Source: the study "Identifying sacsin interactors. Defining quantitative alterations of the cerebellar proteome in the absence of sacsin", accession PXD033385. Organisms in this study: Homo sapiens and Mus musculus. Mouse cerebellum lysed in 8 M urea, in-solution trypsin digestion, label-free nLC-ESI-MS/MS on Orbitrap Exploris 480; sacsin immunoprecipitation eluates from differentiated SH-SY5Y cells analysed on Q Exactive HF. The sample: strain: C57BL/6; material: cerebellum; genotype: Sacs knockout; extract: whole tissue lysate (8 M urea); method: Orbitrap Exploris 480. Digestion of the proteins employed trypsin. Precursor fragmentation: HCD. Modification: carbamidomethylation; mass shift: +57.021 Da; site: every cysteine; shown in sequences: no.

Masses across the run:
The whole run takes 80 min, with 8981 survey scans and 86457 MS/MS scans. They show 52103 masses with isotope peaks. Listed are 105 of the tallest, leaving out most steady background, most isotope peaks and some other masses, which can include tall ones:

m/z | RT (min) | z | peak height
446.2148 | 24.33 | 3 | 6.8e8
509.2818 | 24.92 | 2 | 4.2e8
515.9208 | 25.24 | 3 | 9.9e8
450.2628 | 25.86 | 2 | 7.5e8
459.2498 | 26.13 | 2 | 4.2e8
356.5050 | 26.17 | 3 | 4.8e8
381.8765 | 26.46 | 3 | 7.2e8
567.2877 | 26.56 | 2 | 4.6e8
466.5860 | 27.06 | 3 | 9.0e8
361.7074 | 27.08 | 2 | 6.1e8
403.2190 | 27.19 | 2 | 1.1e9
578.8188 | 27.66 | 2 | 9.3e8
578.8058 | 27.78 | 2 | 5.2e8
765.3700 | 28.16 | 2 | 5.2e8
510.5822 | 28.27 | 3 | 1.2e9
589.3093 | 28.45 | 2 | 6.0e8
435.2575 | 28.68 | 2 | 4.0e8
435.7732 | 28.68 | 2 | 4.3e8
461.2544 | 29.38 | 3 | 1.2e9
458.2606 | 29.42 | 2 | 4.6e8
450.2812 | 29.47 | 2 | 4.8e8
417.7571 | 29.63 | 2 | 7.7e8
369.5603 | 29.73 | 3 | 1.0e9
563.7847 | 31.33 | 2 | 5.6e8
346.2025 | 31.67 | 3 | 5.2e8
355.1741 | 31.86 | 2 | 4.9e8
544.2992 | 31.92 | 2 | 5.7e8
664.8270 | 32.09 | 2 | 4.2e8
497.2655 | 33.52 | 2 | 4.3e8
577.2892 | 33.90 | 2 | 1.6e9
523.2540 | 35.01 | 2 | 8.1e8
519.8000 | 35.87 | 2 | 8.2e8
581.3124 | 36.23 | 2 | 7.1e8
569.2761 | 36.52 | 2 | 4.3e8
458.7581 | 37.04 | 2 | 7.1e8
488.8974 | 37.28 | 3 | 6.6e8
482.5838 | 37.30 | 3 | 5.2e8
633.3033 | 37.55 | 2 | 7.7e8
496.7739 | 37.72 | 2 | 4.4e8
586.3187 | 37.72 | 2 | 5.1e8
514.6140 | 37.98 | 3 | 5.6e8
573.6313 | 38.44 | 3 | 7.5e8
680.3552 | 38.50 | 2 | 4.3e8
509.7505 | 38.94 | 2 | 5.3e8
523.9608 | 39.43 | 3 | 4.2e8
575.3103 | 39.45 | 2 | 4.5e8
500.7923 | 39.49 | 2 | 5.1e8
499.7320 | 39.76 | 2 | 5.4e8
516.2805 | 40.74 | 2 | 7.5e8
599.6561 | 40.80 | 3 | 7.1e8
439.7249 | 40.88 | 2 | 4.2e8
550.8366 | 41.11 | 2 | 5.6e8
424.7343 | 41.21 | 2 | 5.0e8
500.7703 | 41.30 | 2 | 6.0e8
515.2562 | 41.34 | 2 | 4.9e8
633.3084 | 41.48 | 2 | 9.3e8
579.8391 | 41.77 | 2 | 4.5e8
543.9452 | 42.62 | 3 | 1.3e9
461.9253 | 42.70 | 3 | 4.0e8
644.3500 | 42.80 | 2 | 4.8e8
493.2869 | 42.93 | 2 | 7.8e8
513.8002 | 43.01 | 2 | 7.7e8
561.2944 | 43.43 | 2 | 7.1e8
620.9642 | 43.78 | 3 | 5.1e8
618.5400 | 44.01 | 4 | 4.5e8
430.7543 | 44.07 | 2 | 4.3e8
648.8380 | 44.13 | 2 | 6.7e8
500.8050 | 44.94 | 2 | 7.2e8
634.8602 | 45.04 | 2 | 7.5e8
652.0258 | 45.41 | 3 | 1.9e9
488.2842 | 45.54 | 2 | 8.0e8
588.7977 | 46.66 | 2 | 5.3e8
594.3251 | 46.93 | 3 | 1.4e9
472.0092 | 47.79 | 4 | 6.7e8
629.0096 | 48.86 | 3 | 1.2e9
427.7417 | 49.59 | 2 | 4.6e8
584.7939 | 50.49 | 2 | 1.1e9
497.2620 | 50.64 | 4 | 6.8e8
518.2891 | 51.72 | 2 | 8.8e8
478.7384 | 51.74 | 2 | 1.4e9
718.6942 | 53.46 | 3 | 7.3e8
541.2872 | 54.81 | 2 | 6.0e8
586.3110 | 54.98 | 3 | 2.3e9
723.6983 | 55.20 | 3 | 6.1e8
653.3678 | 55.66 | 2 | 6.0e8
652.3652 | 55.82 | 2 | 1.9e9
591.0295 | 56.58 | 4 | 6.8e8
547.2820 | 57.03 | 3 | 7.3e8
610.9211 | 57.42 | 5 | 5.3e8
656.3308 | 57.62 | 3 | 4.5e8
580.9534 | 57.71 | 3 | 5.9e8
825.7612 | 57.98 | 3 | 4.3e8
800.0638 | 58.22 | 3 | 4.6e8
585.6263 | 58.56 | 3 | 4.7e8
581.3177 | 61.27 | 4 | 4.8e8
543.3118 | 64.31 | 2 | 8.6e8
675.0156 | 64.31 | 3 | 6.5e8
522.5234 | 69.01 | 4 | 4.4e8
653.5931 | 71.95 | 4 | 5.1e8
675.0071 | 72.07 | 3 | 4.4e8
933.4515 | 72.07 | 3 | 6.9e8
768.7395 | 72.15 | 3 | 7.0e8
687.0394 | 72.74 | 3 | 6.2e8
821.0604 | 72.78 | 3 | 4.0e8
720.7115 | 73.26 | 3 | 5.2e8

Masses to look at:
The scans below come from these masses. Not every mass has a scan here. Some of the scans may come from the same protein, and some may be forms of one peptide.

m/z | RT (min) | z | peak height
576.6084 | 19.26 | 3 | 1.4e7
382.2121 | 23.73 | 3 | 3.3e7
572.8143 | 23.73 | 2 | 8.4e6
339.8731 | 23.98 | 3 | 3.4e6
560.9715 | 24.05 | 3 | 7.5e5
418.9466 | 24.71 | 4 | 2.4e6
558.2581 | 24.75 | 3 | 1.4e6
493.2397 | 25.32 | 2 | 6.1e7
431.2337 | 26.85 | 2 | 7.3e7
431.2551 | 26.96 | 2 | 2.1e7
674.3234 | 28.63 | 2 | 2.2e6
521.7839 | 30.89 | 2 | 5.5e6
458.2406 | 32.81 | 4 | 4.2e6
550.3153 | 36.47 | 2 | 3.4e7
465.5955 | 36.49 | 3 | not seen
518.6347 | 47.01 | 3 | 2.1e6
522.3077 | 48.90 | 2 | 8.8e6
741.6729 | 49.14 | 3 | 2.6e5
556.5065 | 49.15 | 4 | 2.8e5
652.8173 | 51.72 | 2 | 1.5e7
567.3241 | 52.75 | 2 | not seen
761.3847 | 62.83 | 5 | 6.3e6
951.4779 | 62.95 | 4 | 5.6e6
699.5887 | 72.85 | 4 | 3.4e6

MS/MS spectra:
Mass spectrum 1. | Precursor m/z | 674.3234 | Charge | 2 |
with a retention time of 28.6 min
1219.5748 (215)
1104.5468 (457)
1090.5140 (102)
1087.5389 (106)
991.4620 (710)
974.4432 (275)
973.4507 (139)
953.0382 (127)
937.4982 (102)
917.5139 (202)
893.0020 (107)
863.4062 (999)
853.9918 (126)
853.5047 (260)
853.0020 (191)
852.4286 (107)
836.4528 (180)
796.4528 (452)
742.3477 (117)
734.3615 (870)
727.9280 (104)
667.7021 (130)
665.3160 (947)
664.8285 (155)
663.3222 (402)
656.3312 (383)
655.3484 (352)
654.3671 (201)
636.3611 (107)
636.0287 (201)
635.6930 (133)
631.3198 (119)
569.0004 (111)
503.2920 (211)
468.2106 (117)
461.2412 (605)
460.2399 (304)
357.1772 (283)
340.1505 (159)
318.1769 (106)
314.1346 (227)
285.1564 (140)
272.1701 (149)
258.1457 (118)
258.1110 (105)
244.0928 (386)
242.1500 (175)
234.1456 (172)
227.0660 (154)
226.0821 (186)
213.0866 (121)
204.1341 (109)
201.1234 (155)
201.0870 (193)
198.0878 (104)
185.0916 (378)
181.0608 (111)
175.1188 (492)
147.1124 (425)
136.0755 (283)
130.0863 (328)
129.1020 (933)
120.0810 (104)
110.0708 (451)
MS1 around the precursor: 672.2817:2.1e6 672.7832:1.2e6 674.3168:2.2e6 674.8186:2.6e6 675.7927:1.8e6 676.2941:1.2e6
Hits:
  QDLQEACSQLR, probability 90%
Protein: Membrane associated guanylate kinase-like protein (Mpp3, Q6XE40)
Identified fragments:
  175.1188 y1
  201.0870 internal EA
  226.0821 b2-H2O
  227.0660 b2-NH3
  242.1500 internal LQ
  244.0928 b2
  340.1505 b3-NH3
  357.1772 b3
  468.2106 b4-NH3
  503.2920 y4
  663.3222 y5
  665.3160 parent-H2O++
  734.3615 y6
  863.4062 y7
  973.4507 y8-H2O
  974.4432 y8-NH3
  991.4620 y8
  1104.5468 y9
  1219.5748 y10

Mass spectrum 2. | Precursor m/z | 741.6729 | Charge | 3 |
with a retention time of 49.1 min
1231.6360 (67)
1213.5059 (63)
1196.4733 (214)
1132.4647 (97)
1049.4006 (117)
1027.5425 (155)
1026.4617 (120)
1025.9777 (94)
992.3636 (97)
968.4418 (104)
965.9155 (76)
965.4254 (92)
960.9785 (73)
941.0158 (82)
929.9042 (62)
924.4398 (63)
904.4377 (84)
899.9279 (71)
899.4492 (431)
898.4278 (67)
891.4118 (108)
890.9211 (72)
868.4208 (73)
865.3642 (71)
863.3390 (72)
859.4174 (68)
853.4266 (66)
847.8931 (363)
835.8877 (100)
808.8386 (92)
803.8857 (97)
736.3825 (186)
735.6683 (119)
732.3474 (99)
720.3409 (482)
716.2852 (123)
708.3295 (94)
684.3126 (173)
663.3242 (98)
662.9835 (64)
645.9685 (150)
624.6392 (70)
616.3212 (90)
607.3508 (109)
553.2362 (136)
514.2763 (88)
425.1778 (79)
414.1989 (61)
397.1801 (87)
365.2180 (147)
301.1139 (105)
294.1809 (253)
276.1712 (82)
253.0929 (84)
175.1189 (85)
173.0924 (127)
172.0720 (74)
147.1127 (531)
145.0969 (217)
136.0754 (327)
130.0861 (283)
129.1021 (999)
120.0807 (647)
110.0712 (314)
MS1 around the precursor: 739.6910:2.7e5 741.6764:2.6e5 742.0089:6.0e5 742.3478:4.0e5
Hits:
  TADHQYM[+15.9949]EGFKYELEAFK, probability 99%
Protein: Hsp90 co-chaperone Cdc37 (Cdc37, Q61081)
Identified fragments:
  110.0712 imm(H)
  120.0807 imm(F)
  129.1021 y1-H2O
  130.0861 y1-NH3
  136.0754 imm(Y)
  145.0969 a2
  147.1127 y1
  173.0924 b2
  253.0929 internal DH
  276.1712 y2-H2O
  294.1809 y2
  365.2180 y3
  397.1801 a4
  425.1778 b4
  514.2763 y8++
  553.2362 b5
  607.3508 y5
  616.3212 y10++
  645.9685 y15+++
  684.3126 y16+++
  720.3409 parent-CH4SO+++
  735.6683 parent-H2O+++
  736.3825 y6
  808.8386 b13++
  835.8877 y13++
  863.3390 b7
  865.3642 b14++
  890.9211 y14-H2O++
  891.4118 y14-NH3++
  899.4492 y7
  899.9279 y14++
  929.9042 b15++
  965.4254 b16++
  968.4418 y15++
  992.3636 b8
  1025.9777 y16++
  1027.5425 y8
  1049.4006 b9
  1132.4647 b10-CH4SO
  1196.4733 b10
  1231.6360 y10

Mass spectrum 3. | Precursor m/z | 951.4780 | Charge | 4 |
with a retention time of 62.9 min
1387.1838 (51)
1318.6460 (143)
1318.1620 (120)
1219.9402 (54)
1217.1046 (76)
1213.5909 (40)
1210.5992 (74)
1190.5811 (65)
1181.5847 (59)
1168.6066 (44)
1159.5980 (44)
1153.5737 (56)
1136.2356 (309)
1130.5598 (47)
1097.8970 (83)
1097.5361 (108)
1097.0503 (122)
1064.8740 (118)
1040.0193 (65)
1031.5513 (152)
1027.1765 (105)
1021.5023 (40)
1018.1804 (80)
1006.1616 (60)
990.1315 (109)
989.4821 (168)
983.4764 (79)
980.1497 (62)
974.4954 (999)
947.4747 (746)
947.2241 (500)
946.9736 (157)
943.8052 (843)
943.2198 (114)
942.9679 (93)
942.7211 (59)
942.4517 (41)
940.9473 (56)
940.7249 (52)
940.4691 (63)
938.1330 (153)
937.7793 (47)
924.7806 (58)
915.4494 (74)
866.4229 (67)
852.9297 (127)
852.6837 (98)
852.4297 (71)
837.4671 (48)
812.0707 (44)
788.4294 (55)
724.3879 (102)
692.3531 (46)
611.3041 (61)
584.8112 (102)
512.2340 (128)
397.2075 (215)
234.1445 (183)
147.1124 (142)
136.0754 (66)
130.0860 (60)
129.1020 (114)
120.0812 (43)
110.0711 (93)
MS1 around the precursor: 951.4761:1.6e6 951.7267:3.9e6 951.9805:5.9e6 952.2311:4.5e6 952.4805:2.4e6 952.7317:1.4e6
Hits:
  LRELFEADPERFNNFSLNLNTNHGHILVDYSK, probability 99%
Protein: Glucose-6-phosphate isomerase (Gpi, P06745)
Identified fragments:
  110.0711 imm(H)
  120.0812 imm(F)
  129.1020 y1-H2O
  130.0860 y1-NH3
  136.0754 imm(Y)
  147.1124 y1
  234.1445 y2
  397.2075 y3
  512.2340 y4
  584.8112 y10++
  611.3041 y5
  692.3531 y12++
  724.3879 y6
  788.4294 b6
  837.4671 y7
  866.4229 b14++
  924.7806 b23+++
  943.8052 b24+++
  946.9736 parent-H2O++++
  947.2241 parent-NH3++++
  947.4747 parent-NH3++++ isotope
  974.4954 b8
  983.4764 b16++
  989.4821 b25+++
  1027.1765 b26+++
  1031.5513 y9
  1040.0193 b17++
  1064.8740 b27+++
  1097.0503 b18++
  1097.8970 b28+++
  1136.2356 b29+++
  1153.5737 b19++
  1168.6066 y10
  1190.5811 b30+++
  1210.5992 b20++
  1318.1620 b22++

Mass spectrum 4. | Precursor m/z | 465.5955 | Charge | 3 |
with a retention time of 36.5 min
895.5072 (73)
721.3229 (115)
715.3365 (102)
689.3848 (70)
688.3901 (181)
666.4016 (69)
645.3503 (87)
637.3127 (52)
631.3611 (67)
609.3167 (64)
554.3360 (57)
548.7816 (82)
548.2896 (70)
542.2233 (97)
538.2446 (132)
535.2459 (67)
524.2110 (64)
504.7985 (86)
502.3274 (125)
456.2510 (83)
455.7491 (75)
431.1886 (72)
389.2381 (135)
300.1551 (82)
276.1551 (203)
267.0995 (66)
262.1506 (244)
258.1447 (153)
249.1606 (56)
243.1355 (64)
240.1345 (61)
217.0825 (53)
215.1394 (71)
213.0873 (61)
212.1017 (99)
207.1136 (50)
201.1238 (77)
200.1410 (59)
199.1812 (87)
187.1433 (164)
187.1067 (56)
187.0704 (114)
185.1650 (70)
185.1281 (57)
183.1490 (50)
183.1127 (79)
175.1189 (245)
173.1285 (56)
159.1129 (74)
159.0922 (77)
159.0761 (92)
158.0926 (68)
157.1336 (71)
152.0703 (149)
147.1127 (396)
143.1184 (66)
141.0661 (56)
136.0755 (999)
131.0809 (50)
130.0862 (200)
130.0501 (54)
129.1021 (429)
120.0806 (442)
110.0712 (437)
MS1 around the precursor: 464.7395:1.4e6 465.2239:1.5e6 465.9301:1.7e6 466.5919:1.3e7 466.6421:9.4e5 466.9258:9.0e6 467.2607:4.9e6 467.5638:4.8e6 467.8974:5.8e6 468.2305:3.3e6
Hits:
  ASEVLTQHLLQR, probability 99%
Protein: Uncharacterized protein C15orf61 homolog (Q0VG49)
Identified fragments:
  110.0712 imm(H)
  131.0809 a2
  141.0661 b2-H2O
  158.0926 y1-NH3
  159.0761 b2
  175.1189 y1
  504.7985 y8++
  554.3360 y9++
  666.4016 y5
  895.5072 y7

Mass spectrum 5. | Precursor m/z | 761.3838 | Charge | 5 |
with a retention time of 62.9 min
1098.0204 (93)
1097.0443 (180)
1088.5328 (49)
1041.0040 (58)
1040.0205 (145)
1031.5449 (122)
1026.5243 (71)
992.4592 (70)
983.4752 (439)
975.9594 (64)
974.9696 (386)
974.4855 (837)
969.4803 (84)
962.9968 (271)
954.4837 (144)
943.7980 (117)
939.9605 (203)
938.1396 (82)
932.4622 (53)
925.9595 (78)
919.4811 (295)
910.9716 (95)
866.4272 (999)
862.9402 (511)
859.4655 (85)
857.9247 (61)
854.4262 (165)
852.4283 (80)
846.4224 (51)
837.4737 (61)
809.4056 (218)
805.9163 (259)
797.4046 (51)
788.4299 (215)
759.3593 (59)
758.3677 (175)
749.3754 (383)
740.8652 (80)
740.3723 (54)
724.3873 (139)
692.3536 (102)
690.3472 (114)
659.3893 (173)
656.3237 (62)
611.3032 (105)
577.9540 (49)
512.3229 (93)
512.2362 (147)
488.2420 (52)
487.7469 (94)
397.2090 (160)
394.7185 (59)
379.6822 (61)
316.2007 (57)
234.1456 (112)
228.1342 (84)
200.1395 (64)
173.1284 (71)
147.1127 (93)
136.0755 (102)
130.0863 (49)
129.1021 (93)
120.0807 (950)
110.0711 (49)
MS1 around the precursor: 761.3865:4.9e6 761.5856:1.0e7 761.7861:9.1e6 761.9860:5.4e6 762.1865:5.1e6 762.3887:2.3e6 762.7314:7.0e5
Same neutral mass as scan 3, at another charge and at about the same time. The peaks in common include scan 3's y2, y3, y4, y5, y6, y7, y9 and y12++.
Hits:
  LRELFEADPERFNNFSLNLNTNHGHILVDYSK, probability 99%
Protein: Glucose-6-phosphate isomerase (Gpi, P06745)
Identified fragments:
  110.0711 imm(H)
  120.0807 imm(F)
  129.1021 y1-H2O
  130.0863 y1-NH3
  136.0755 imm(Y)
  147.1127 y1
  200.1395 internal LN-CO
  228.1342 internal LN
  234.1456 y2
  394.7185 b6++
  397.2090 y3
  487.7469 b8++
  512.2362 y4
  512.3229 b4
  577.9540 b14+++
  611.3032 y5
  659.3893 b5
  692.3536 y12++
  724.3873 y6
  740.3723 y13-H2O++
  740.8652 y13-NH3++
  749.3754 y13++
  788.4299 b6
  797.4046 y14-NH3++
  805.9163 y14++
  809.4056 b13++
  837.4737 y7
  854.4262 y15-NH3++
  859.4655 b7
  862.9402 y15++
  866.4272 b14++
  910.9716 y16-NH3++
  919.4811 y16++
  939.9605 b15++
  943.7980 b24+++
  954.4837 y17-NH3++
  962.9968 y17++
  974.4855 b8
  974.9696 b16-NH3++
  983.4752 b16++
  1031.5449 y9
  1040.0205 b17++
  1088.5328 b18-NH3++
  1097.0443 b18++

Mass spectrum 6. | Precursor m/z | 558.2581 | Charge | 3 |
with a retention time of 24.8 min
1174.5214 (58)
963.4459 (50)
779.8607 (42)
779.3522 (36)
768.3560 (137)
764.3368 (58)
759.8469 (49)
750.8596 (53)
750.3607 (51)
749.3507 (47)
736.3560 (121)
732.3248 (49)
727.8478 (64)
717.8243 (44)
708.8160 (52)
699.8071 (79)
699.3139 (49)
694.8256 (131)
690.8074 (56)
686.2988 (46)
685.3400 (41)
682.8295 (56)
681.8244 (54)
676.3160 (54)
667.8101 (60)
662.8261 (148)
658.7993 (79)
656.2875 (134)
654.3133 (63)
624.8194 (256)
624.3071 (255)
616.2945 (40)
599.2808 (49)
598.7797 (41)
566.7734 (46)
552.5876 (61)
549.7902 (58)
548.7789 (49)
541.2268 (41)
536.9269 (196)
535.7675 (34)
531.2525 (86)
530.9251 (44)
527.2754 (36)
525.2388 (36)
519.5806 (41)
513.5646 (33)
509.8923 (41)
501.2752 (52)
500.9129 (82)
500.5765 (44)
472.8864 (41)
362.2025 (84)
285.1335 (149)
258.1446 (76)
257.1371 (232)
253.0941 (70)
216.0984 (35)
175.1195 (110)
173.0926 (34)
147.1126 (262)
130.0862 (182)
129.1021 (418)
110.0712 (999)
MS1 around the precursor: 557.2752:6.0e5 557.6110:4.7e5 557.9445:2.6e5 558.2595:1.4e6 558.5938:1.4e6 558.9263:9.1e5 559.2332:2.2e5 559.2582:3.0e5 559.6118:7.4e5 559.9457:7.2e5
Hits:
  HFGM[+15.9949]LHRWDDSQK, probability 99%
Protein: Hsp90 co-chaperone Cdc37 (Cdc37, Q61081)
Identified fragments:
  110.0712 imm(H)
  129.1021 y1-H2O
  130.0862 y1-NH3
  147.1126 y1
  173.0926 y3-NH3++
  216.0984 internal SQ
  257.1371 a2
  258.1446 y2-NH3
  285.1335 b2
  362.2025 y3
  536.9269 parent-CH4SO+++
  552.5876 parent-NH3+++
  598.7797 b9++
  599.2808 b9++ isotope
  656.2875 b10++
  662.8261 y11-CH4SO++
  686.2988 y11-NH3++
  690.8074 b11-H2O++
  694.8256 y11++
  699.8071 b11++
  736.3560 y12-CH4SO++
  759.8469 y12-NH3++
  768.3560 y12++

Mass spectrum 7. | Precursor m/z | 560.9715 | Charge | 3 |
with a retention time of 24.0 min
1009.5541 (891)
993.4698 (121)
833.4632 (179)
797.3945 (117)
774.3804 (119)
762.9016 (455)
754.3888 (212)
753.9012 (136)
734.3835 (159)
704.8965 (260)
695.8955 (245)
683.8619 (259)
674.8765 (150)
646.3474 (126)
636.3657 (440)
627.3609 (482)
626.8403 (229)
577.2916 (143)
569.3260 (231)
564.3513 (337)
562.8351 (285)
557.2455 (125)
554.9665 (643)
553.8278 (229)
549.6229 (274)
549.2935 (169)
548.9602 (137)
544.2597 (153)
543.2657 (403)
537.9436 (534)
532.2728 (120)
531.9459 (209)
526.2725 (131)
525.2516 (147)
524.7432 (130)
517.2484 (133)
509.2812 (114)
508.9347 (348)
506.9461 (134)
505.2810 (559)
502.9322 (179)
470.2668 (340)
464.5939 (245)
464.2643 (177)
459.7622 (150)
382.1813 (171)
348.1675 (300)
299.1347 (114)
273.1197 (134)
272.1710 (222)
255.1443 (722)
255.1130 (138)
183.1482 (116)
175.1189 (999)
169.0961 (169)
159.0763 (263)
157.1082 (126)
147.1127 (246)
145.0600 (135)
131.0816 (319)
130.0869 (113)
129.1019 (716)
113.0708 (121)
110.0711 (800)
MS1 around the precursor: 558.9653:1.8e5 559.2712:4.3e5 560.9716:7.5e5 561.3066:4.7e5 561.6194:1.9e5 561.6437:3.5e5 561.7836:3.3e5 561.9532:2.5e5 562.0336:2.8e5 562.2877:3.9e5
Hits:
  SGQHFLIPQRADRR, probability 90%
Protein: MKIAA0148 protein (Git2, Q5DU47)
Identified fragments:
  110.0711 imm(H)
  145.0600 b2
  157.1082 y1-H2O
  175.1189 y1
  255.1130 b3-H2O
  273.1197 b3
  470.2668 y11+++
  526.2725 internal QHFL
  553.8278 y9-H2O++
  554.9665 parent-H2O+++
  557.2455 b5
  562.8351 y9++
  627.3609 y10-H2O++
  636.3657 y10++
  695.8955 y11-H2O++
  704.8965 y11++
  753.9012 b13++

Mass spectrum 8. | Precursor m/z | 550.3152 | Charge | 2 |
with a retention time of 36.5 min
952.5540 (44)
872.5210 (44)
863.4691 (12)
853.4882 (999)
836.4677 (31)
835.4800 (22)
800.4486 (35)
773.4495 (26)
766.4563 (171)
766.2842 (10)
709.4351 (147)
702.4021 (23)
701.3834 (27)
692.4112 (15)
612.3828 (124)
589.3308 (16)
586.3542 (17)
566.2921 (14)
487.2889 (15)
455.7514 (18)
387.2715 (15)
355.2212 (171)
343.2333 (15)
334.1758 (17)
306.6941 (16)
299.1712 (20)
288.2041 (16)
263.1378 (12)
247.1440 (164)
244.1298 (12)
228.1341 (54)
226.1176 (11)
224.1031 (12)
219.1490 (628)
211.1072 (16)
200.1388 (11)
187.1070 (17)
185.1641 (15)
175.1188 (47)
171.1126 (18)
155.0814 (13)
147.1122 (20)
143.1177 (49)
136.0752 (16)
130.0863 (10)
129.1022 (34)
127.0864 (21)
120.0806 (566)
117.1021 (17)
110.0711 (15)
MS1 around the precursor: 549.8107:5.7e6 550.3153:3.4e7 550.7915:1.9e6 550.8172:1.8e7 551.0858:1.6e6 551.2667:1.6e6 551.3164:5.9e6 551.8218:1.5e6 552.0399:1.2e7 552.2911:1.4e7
Hits:
  FVSGPPQVIR, probability 99%
Protein: Ethylmalonyl-CoA decarboxylase (Echdc1, Q9D9V3)
Identified fragments:
  120.0806 imm(F)
  127.0864 internal GP-CO
  155.0814 internal GP
  175.1188 y1
  187.1070 internal VS
  200.1388 internal QV-CO
  219.1490 a2
  226.1176 internal PQ
  228.1341 internal QV
  244.1298 internal VSG
  247.1440 b2
  288.2041 y2
  306.6941 y5++
  334.1758 b3
  355.2212 y6++
  387.2715 y3
  612.3828 y5
  692.4112 y6-NH3
  709.4351 y6
  766.4563 y7
  835.4800 y8-H2O
  836.4677 y8-NH3
  853.4882 y8
  952.5540 y9

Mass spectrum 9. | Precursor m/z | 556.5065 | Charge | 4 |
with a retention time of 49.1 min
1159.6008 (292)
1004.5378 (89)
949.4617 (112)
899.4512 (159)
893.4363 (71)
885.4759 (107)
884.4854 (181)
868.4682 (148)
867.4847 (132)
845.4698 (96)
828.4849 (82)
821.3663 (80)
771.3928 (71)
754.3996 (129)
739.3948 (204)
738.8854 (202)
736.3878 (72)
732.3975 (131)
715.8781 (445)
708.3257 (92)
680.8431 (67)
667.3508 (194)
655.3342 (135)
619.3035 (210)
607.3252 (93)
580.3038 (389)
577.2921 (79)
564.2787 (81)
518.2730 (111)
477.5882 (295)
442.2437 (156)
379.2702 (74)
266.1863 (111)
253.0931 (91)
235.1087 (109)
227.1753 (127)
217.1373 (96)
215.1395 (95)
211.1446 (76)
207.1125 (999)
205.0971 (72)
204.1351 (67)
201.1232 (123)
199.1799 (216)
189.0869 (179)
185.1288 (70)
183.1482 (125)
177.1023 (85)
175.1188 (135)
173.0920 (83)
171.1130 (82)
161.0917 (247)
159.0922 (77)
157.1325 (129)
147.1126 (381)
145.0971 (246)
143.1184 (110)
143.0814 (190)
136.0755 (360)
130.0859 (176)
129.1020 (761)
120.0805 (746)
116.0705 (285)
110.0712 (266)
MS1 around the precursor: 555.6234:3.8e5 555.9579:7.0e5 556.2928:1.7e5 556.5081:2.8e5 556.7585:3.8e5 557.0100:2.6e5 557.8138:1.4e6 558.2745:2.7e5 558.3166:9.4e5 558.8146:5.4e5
The same neutral mass as scan 2, at another charge and at about the same time. Recurring here: scan 2's b2, y1, y6 and y7.
Hits:
  TADHQYM[+15.9949]EGFKYELEAFK, probability 90%
Protein: Hsp90 co-chaperone Cdc37 (Cdc37, Q61081)
Identified fragments:
  110.0712 imm(H)
  120.0805 imm(F)
  129.1020 y1-H2O
  130.0859 y1-NH3
  136.0755 imm(Y)
  145.0971 a2
  147.1126 y1
  173.0920 b2
  680.8431 y11++
  736.3878 y6
  899.4512 y7

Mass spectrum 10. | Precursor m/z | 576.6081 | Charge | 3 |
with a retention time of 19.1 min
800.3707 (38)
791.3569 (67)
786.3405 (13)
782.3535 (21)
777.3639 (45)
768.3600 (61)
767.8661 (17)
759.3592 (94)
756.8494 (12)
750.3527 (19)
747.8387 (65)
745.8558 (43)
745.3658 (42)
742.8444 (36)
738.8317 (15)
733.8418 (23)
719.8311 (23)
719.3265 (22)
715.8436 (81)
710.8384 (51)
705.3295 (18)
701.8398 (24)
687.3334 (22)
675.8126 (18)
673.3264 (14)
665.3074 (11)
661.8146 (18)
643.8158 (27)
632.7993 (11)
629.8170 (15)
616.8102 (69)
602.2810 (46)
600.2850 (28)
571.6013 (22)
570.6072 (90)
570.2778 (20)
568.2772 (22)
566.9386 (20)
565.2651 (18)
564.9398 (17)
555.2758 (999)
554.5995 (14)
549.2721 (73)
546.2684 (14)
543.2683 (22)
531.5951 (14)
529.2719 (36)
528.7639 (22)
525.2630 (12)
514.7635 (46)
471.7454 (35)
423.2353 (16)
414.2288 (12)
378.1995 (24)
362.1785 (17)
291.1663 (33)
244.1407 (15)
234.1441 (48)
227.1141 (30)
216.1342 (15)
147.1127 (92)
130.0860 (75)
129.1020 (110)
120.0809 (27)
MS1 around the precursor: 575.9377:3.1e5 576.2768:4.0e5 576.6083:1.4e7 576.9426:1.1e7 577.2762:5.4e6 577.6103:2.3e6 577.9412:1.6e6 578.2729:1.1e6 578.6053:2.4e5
Hits:
  SRGVEAARDNM[+15.9949]FSGSK, probability 99%
Protein: Glucose-6-phosphate isomerase (Gpi, P06745)
Identified fragments:
  120.0809 imm(F)
  129.1020 y1-H2O
  130.0860 y1-NH3
  147.1127 y1
  216.1342 y2-H2O
  227.1141 b2-NH3
  234.1441 y2
  244.1407 b2
  291.1663 y3
  378.1995 y4
  414.2288 b8++
  471.7454 b9++
  525.2630 y5
  528.7639 b10++
  529.2719 b5
  555.2758 parent-CH4SO+++
  568.2772 y11-CH4SO++
  570.6072 parent-H2O+++
  600.2850 y11++
  602.2810 b11++
  675.8126 b12++
  705.3295 y13-H2O++
  719.3265 b13++
  719.8311 b13++ isotope
  733.8418 y14-H2O++
  738.8317 b14-H2O++
  742.8444 y14++
  747.8387 b14++
  782.3535 b15-H2O++
  786.3405 y7
  791.3569 b15++

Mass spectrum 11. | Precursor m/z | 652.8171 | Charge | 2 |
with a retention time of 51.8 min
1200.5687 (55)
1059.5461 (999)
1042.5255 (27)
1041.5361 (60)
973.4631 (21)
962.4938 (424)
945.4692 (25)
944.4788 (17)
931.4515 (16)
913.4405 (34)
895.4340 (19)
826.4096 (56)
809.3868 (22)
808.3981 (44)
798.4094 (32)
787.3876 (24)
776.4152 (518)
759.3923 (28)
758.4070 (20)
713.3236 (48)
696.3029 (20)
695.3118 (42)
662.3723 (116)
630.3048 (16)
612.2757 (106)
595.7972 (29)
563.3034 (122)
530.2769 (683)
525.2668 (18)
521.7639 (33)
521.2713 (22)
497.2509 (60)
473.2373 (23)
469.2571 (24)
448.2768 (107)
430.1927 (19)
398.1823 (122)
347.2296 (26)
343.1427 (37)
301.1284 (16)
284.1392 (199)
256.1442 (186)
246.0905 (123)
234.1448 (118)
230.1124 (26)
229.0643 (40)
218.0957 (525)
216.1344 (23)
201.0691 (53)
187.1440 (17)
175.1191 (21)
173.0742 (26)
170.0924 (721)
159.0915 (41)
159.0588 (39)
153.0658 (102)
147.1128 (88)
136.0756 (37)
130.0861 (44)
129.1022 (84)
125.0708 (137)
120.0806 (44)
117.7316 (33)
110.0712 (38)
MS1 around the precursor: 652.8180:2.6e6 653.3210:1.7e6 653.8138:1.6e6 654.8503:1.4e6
Hits:
  NMPWNVDTLSK, probability 99%
Protein: Hsp90 co-chaperone Cdc37 (Cdc37, Q61081)
Identified fragments:
  129.1022 y1-H2O
  130.0861 y1-NH3
  147.1128 y1
  159.0915 imm(W)
  216.1344 y2-H2O
  218.0957 a2
  229.0643 b2-NH3
  234.1448 y2
  246.0905 b2
  256.1442 internal PW-CO
  284.1392 internal PW
  301.1284 internal WN
  343.1427 b3
  347.2296 y3
  398.1823 internal PWN
  430.1927 internal NVDT
  448.2768 y4
  473.2373 y8-NH3++
  497.2509 internal PWNV
  521.2713 y9-H2O++
  521.7639 y9-NH3++
  530.2769 y9++
  563.3034 y5
  595.7972 y10++
  612.2757 internal PWNVD
  662.3723 y6
  713.3236 internal PWNVDT
  758.4070 y7-H2O
  759.3923 y7-NH3
  776.4152 y7
  944.4788 y8-H2O
  945.4692 y8-NH3
  962.4938 y8
  1041.5361 y9-H2O
  1042.5255 y9-NH3
  1059.5461 y9

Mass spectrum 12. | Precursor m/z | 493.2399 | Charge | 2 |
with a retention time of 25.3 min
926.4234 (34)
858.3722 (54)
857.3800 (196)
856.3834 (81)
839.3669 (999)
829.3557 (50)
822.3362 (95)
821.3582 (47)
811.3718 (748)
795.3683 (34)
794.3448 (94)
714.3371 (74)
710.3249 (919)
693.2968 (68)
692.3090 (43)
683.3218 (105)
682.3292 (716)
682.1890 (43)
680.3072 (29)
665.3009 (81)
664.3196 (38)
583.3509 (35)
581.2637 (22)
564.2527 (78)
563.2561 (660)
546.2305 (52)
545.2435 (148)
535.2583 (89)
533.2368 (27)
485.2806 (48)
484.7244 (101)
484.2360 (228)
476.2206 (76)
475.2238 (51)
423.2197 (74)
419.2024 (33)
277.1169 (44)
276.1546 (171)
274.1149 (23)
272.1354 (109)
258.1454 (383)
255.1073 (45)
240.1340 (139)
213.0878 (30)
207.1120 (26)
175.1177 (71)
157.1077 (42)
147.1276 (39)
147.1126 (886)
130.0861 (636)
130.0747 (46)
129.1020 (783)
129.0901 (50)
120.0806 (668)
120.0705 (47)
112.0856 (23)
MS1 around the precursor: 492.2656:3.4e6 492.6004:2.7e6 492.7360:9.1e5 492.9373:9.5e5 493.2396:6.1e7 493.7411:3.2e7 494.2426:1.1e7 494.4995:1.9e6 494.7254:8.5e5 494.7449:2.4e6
Hits:
  RDFGSFEK, probability 99%
Protein: Superoxide dismutase [Mn], mitochondrial (Sod2, P09671)
Identified fragments:
  112.0856 imm(R-NH3)
  120.0806 imm(F)
  129.1020 y1-H2O
  130.0861 y1-NH3
  147.1126 y1
  255.1073 b2-NH3
  258.1454 y2-H2O
  272.1354 b2
  276.1546 y2
  277.1169 internal FE
  419.2024 b3
  423.2197 y3
  476.2206 b4
  484.2360 parent-H2O++
  484.7244 parent-NH3++
  535.2583 a5
  545.2435 b5-H2O
  546.2305 b5-NH3
  563.2561 b5
  682.3292 a6
  692.3090 b6-H2O
  693.2968 b6-NH3
  710.3249 b6
  714.3371 y6
  811.3718 a7
  821.3582 b7-H2O
  822.3362 b7-NH3
  839.3669 b7

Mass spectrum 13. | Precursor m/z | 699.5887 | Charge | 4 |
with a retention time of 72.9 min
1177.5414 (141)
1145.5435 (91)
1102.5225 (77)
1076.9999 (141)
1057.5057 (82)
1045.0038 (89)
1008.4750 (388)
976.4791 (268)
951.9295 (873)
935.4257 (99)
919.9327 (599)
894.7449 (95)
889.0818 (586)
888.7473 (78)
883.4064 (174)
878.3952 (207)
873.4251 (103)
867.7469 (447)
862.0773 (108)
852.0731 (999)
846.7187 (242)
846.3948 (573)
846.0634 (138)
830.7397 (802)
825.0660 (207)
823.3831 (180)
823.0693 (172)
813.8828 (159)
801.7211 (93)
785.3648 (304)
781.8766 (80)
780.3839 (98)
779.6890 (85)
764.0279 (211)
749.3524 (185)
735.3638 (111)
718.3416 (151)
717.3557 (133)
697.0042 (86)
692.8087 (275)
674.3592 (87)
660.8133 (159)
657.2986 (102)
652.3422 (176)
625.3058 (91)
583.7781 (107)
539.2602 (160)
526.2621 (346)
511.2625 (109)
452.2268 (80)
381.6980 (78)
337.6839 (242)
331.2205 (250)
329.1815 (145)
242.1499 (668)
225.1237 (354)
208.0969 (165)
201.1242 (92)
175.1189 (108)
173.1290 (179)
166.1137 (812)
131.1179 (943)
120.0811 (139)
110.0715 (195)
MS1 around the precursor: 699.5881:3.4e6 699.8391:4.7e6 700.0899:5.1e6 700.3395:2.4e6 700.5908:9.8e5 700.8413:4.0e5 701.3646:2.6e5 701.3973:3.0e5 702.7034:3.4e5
Hits:
  LQSLSNHLFEELAM[+15.9949]DVYDEVDRR, probability 99%
Protein: MKIAA0148 protein (Git2, Q5DU47)
Identified fragments:
  110.0715 imm(H)
  120.0811 imm(F)
  166.1137 y2++
  173.1290 internal SL-CO
  175.1189 y1
  201.1242 internal SL
  225.1237 b2-NH3
  242.1499 b2
  329.1815 b3
  331.2205 y2
  337.6839 y5++
  381.6980 b7-H2O++
  452.2268 internal LSNH
  526.2621 y8++
  583.7781 y9++
  657.2986 y10++
  660.8133 y11-CH4SO++
  674.3592 y5
  692.8087 y11++
  717.3557 y12-CH4SO++
  718.3416 y17+++
  749.3524 y12++
  781.8766 y13-CH4SO++
  785.3648 y19+++
  813.8828 y13++
  823.0693 y20+++
  846.3948 y14-CH4SO++
  852.0731 y21+++
  878.3952 y14++
  894.7449 y22+++
  919.9327 y15-CH4SO++
  935.4257 y7-NH3
  951.9295 y15++
  976.4791 y16-CH4SO++
  1008.4750 y16++
  1045.0038 y17-CH4SO++
  1076.9999 y17++
  1145.5435 y19-CH4SO++
  1177.5414 y19++

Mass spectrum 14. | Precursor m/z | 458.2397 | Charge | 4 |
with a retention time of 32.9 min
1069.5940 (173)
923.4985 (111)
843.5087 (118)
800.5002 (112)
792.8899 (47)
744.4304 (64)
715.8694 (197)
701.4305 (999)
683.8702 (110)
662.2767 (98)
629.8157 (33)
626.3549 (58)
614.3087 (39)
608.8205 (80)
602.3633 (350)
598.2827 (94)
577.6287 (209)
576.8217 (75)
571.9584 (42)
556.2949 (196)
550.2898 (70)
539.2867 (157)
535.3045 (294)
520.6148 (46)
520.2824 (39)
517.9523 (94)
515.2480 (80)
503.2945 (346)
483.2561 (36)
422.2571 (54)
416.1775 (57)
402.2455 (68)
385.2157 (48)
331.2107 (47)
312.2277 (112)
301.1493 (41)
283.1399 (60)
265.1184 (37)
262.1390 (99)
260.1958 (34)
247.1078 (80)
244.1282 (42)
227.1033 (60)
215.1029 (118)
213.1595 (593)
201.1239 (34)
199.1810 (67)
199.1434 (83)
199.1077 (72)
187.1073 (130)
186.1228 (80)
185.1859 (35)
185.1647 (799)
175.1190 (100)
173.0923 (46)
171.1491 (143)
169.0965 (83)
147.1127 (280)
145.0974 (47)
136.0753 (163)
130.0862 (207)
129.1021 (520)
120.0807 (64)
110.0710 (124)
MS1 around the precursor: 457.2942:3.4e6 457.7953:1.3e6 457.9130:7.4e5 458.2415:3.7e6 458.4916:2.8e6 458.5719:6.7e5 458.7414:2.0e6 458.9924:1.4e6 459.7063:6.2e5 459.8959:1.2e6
Hits:
  VDGKDVM[+15.9949]PEVNRVLDK, probability 99%
Protein: Glucose-6-phosphate isomerase (Gpi, P06745)
Identified fragments:
  129.1021 y1-H2O
  130.0862 y1-NH3
  147.1127 y1
  187.1073 a2
  215.1029 b2
  244.1282 a3
  262.1390 y2
  301.1493 internal DGK
  416.1775 internal DGKD
  422.2571 y7++
  515.2480 b5
  520.2824 y13+++
  520.6148 y13+++ isotope
  535.3045 y9++
  539.2867 y14+++
  576.8217 y10-CH4SO++
  577.6287 y15+++
  608.8205 y10++
  614.3087 b6
  683.8702 y12-CH4SO++
  715.8694 y12++
  744.4304 y6
  843.5087 y7
  1069.5940 y9

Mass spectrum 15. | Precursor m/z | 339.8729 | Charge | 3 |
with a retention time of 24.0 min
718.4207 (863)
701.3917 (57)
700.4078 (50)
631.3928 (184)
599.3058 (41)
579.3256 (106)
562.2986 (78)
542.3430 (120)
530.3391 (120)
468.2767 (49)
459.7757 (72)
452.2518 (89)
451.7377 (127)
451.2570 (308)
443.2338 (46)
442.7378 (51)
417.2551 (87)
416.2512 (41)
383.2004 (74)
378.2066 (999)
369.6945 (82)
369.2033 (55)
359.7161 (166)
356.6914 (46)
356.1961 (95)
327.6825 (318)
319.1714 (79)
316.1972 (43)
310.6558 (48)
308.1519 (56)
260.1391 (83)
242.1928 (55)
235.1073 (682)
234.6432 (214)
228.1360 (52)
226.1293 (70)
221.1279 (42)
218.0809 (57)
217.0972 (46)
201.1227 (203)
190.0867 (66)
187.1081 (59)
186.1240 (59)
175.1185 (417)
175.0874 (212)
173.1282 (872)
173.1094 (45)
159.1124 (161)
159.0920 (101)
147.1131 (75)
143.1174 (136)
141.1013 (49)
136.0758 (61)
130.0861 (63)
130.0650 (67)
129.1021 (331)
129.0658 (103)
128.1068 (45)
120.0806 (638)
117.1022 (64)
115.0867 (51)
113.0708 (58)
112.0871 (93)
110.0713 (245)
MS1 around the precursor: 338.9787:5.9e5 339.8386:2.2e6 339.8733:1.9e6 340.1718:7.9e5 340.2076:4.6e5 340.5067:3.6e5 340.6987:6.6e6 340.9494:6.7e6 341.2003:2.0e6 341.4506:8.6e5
Hits:
  VSISTLNKR, probability 99%
Protein: Neuronal growth regulator 1 (Negr1, Q80Z24)
Identified fragments:
  112.0871 imm(R-NH3)
  159.1124 a2
  175.1185 y1
  187.1081 b2
  316.1972 y5++
  359.7161 y6++
  416.2512 y7++
  417.2551 y3
  451.2570 y8-NH3++
  459.7757 y8++
  530.3391 y4
  631.3928 y5
  700.4078 y6-H2O
  701.3917 y6-NH3
  718.4207 y6

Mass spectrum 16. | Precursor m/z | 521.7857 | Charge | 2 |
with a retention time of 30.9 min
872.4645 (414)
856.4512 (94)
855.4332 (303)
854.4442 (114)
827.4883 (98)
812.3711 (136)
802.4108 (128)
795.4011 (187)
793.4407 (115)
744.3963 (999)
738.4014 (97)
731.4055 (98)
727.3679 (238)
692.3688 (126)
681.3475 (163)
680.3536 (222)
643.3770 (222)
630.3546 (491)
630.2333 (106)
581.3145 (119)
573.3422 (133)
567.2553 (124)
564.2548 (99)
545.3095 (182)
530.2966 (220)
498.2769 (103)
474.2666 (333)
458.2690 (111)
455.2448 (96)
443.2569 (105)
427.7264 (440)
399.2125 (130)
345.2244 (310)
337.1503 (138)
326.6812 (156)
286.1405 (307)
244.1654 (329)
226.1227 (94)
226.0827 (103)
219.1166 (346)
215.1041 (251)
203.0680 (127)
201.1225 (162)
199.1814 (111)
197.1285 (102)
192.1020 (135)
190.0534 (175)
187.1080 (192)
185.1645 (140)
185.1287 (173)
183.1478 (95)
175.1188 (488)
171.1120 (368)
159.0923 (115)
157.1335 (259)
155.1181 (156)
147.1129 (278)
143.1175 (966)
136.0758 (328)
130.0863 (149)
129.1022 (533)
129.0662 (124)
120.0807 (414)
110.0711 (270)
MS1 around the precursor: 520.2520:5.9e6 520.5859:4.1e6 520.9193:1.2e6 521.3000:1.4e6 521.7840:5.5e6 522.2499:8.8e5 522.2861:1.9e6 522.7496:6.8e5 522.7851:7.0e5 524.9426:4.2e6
Hits:
  GLQNGVEGLR, probability 99%
Protein: L-2-hydroxyglutarate dehydrogenase, mitochondrial (L2hgdh, Q91YP0)
Identified fragments:
  143.1175 a2
  171.1120 b2
  175.1188 y1
  286.1405 internal GVE
  345.2244 y3
  427.7264 y8-H2O++
  474.2666 y4
  573.3422 y5
  630.3546 y6
  727.3679 y7-NH3
  744.3963 y7
  854.4442 y8-H2O
  855.4332 y8-NH3
  872.4645 y8

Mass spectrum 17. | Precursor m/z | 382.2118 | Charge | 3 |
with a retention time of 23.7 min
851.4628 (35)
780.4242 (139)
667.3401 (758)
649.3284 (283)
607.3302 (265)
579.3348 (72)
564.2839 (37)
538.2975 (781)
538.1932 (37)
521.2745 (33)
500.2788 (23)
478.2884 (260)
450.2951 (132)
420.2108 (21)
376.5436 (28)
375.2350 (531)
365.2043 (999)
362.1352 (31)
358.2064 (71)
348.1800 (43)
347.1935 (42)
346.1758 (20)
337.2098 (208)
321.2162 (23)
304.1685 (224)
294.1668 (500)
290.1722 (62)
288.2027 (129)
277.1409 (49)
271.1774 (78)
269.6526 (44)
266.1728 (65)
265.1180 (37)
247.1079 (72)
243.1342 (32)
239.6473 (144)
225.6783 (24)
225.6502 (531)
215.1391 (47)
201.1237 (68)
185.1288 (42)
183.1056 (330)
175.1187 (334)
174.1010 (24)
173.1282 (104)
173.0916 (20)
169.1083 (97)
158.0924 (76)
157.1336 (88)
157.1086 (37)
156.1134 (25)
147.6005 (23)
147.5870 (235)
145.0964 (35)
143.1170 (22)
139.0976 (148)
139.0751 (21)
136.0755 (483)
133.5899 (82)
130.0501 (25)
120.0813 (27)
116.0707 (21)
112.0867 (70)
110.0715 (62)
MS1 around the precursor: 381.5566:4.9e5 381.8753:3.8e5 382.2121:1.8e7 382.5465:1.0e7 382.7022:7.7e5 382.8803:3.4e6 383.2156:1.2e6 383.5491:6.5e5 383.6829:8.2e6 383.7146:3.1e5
Hits:
  RHALEYSLR, probability 99%
Protein: Limbic system-associated membrane protein (Lsamp, Q8BLK3)
Identified fragments:
  110.0715 imm(H)
  112.0867 imm(R-NH3)
  136.0755 imm(Y)
  139.0751 b2-NH3++
  147.5870 b2++
  157.1086 y1-H2O
  157.1336 internal AL-CO
  158.0924 y1-NH3
  173.1282 internal SL-CO
  174.1010 b3-H2O++
  175.1187 y1
  183.1056 b3++
  185.1288 internal AL
  201.1237 internal SL
  215.1391 internal LE-CO
  239.6473 b4++
  243.1342 internal LE
  266.1728 a2
  269.6526 y4++
  271.1774 y2-NH3
  277.1409 b2-NH3
  288.2027 y2
  294.1668 b2
  304.1685 b5++
  337.2098 a3
  347.1935 b3-H2O
  348.1800 b3-NH3
  358.2064 y3-NH3
  365.2043 b3
  375.2350 y3
  420.2108 b7-H2O++
  450.2951 a4
  478.2884 b4
  521.2745 y4-NH3
  538.2975 y4
  579.3348 a5
  607.3302 b5
  649.3284 y5-H2O
  667.3401 y5
  780.4242 y6
  851.4628 y7

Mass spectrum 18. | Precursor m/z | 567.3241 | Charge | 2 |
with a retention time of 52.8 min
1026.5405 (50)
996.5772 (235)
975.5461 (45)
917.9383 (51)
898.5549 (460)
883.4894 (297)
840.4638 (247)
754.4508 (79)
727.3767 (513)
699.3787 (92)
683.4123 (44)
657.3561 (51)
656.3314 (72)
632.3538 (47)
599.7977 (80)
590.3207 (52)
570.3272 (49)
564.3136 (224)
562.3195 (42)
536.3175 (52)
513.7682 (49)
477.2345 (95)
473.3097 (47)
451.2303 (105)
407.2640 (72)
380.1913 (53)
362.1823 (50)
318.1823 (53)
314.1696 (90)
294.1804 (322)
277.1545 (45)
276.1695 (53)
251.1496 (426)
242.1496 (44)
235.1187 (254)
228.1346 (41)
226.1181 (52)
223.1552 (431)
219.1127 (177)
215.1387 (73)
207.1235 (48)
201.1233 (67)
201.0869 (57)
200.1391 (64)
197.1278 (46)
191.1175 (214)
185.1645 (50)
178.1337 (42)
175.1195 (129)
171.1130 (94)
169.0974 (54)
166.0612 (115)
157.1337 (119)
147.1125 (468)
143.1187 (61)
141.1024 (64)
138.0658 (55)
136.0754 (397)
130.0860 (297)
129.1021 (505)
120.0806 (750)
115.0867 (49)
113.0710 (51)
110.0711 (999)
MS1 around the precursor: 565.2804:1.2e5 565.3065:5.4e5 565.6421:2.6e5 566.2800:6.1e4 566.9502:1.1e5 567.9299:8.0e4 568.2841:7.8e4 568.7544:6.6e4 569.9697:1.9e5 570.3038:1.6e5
Hits:
  HLEALYLFK, probability 90%
Protein: Nuclear pore complex protein Nup98-Nup96 (Nup98, Q6PFD9)
Identified fragments:
  110.0711 imm(H)
  120.0806 imm(F)
  129.1021 y1-H2O
  130.0860 y1-NH3
  136.0754 imm(Y)
  147.1125 y1
  201.0869 internal EA
  223.1552 a2
  226.1181 b4++
  251.1496 b2
  276.1695 y2-H2O
  277.1545 y2-NH3
  294.1804 y2
  314.1696 internal LEA
  362.1823 b3-H2O
  380.1913 b3
  407.2640 y3
  451.2303 b4
  477.2345 internal EALY
  536.3175 a5
  564.3136 b5
  570.3272 y4
  683.4123 y5
  699.3787 a6
  727.3767 b6
  754.4508 y6
  840.4638 b7
  883.4894 y7
  996.5772 y8

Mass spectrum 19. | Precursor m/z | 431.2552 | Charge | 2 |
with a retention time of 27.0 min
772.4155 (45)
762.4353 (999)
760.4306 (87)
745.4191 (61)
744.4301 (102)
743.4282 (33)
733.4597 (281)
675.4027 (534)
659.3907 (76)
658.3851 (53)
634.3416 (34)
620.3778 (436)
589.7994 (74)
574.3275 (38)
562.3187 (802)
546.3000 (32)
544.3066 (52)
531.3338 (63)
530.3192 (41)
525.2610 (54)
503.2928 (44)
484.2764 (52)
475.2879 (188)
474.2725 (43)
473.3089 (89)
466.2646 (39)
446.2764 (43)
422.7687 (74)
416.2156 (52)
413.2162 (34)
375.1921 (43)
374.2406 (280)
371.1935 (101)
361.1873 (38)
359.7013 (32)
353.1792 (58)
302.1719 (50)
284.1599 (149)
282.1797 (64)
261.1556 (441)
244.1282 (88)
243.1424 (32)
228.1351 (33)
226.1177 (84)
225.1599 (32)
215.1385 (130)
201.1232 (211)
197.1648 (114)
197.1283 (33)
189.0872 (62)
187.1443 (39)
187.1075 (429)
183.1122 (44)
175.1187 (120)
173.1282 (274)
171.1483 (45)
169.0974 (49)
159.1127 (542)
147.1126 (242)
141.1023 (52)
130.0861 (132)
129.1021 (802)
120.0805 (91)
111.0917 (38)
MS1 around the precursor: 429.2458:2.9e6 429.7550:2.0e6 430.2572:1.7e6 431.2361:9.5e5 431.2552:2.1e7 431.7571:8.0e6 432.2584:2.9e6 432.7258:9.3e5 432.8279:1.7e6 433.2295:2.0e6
Compared with scan 15, this peptide measures about 156.10 Da lighter. Recurring here: that scan's b2. Shifted by that mass: that scan's y3 to 261.1556 (y2 here), y4 to 374.2406 (y3 here), y5 to 475.2879 (y4 here), y6 to 562.3187 (y5 here).
Hits:
  VSISTLNK, probability 99%
Protein: Neuronal growth regulator 1 (Negr1, Q80Z24)
Identified fragments:
  129.1021 y1-H2O
  130.0861 y1-NH3
  147.1126 y1
  159.1127 a2
  169.0974 b2-H2O
  173.1282 internal SI-CO
  183.1122 internal SI-H2O
  187.1075 b2
  187.1443 internal TL-CO
  189.0872 internal ST
  197.1283 internal TL-H2O
  201.1232 internal SI
  215.1385 internal TL
  228.1351 internal LN
  244.1282 y2-NH3
  261.1556 y2
  282.1797 b3-H2O
  284.1599 internal IST-H2O
  302.1719 internal IST
  374.2406 y3
  416.2156 internal STLN
  475.2879 y4
  544.3066 y5-H2O
  562.3187 y5
  675.4027 y6
  744.4301 y7-H2O
  762.4353 y7

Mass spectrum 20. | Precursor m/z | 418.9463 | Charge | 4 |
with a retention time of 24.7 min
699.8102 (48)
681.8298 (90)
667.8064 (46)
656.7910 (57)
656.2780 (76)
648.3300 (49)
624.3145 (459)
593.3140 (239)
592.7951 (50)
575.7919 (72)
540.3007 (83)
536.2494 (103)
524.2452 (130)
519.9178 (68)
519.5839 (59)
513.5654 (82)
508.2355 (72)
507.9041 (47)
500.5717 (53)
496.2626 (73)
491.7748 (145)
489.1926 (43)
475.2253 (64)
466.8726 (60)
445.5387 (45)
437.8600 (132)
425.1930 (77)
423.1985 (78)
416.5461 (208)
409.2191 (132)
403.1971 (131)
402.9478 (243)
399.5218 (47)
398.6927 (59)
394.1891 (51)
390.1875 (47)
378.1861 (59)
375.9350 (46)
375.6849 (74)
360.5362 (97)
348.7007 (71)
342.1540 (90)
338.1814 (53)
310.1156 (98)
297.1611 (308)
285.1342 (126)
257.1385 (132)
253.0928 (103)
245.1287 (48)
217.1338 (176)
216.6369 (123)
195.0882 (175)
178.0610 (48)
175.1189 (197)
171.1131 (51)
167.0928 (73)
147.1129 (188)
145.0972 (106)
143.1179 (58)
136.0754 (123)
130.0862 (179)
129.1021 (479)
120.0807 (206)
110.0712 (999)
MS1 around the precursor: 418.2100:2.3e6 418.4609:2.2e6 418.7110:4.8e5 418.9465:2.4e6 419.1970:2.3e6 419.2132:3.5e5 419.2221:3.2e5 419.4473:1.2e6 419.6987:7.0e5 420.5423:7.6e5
The same neutral mass as scan 6, at another charge and at about the same time. The peaks in common include scan 6's b2, b10++, b11++ and y1.
Hits:
  HFGM[+15.9949]LHRWDDSQK, probability 99%
Protein: Hsp90 co-chaperone Cdc37 (Cdc37, Q61081)
Identified fragments:
  110.0712 imm(H)
  120.0807 imm(F)
  129.1021 y1-H2O
  130.0862 y1-NH3
  147.1129 y1
  257.1385 a2
  285.1342 b2
  342.1540 b3
  399.5218 b9+++
  402.9478 parent-CH4SO++++
  403.1971 parent-CH4SO++++ isotope
  425.1930 b4-CH4SO
  437.8600 b10+++
  466.8726 b11+++
  489.1926 b4
  536.2494 y8++
  592.7951 y9++
  656.2780 b10++
  699.8102 b11++

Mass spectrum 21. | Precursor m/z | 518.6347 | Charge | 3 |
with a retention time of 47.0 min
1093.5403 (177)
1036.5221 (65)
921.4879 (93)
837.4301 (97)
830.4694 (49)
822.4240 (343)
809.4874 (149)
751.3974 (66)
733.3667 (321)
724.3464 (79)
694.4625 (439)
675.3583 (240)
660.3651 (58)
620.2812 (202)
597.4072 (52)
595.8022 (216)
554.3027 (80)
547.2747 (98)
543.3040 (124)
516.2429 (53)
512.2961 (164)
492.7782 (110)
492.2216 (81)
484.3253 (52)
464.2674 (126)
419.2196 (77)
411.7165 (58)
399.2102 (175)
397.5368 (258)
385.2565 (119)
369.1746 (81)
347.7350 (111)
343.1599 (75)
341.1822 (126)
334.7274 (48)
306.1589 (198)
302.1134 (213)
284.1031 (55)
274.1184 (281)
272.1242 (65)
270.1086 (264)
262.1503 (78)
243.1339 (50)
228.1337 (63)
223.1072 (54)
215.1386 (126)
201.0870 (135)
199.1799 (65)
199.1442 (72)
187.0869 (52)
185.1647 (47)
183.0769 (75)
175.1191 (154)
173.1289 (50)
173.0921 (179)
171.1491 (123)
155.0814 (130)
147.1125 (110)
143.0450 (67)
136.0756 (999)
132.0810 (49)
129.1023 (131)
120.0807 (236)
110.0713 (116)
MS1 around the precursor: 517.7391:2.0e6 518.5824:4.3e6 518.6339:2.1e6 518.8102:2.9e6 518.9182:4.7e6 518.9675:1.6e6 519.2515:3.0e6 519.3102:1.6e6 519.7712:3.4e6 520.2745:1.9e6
Hits:
  ELLLTGPGLEERVK, probability 90%
Protein: Leucine-rich repeat-containing protein 47 (Lrrc47, Q505F5)
Identified fragments:
  129.1023 y1-H2O
  147.1125 y1
  215.1386 a2
  243.1339 b2
  385.2565 y3-NH3
  464.2674 y8++
  492.7782 y9++
  543.3040 y10++
  660.3651 y5
  830.4694 y7

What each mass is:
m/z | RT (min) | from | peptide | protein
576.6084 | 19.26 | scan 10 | SRGVEAARDNM[+15.9949]FSGSK | Gpi
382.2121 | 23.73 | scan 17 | RHALEYSLR | Lsamp
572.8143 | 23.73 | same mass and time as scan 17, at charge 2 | RHALEYSLR | Lsamp
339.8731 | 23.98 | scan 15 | VSISTLNKR | Negr1
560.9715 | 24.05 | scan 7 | SGQHFLIPQRADRR | Git2
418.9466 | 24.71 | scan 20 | HFGM[+15.9949]LHRWDDSQK | Cdc37
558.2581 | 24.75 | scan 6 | HFGM[+15.9949]LHRWDDSQK | Cdc37
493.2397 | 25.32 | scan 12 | RDFGSFEK | Sod2
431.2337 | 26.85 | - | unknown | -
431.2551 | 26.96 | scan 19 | VSISTLNK | Negr1
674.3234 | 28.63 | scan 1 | QDLQEACSQLR | Mpp3
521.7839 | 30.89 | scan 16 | GLQNGVEGLR | L2hgdh
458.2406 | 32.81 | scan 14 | VDGKDVM[+15.9949]PEVNRVLDK | Gpi
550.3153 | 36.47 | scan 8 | FVSGPPQVIR | Echdc1
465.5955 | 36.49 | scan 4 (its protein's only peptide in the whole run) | ASEVLTQHLLQR | Uncharacterized protein C15orf61 homolog (Q0VG49) (rests on one peptide)
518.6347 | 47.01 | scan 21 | ELLLTGPGLEERVK | Lrrc47
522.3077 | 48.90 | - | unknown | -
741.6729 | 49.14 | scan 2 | TADHQYM[+15.9949]EGFKYELEAFK | Cdc37
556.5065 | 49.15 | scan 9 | TADHQYM[+15.9949]EGFKYELEAFK | Cdc37
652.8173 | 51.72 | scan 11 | NMPWNVDTLSK | Cdc37
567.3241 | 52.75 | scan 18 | HLEALYLFK | Nup98
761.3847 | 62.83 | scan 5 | LRELFEADPERFNNFSLNLNTNHGHILVDYSK | Gpi
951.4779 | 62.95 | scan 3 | LRELFEADPERFNNFSLNLNTNHGHILVDYSK | Gpi
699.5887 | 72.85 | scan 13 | LQSLSNHLFEELAM[+15.9949]DVYDEVDRR | Git2

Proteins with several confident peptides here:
- Scans 2, 6, 9, 11 and 20: 3 peptides of Hsp90 co-chaperone Cdc37 (Cdc37, Q61081). These scans cover residues 112-122, 162-174 and 244-261 of its 379 residues.
- Scans 3, 5, 10 and 14: 3 peptides of Glucose-6-phosphate isomerase (Gpi, P06745). These scans cover residues 26-57, 74-89 and 113-128 of its 558 residues.
- Scans 7 and 13: 2 peptides of MKIAA0148 protein (Git2, Q5DU47). These scans cover residues 285-298 and 313-335 of its 722 residues.
- Scans 15 and 19: 2 peptides of Neuronal growth regulator 1 (Negr1, Q80Z24). These scans cover residues 85-93 of its 348 residues.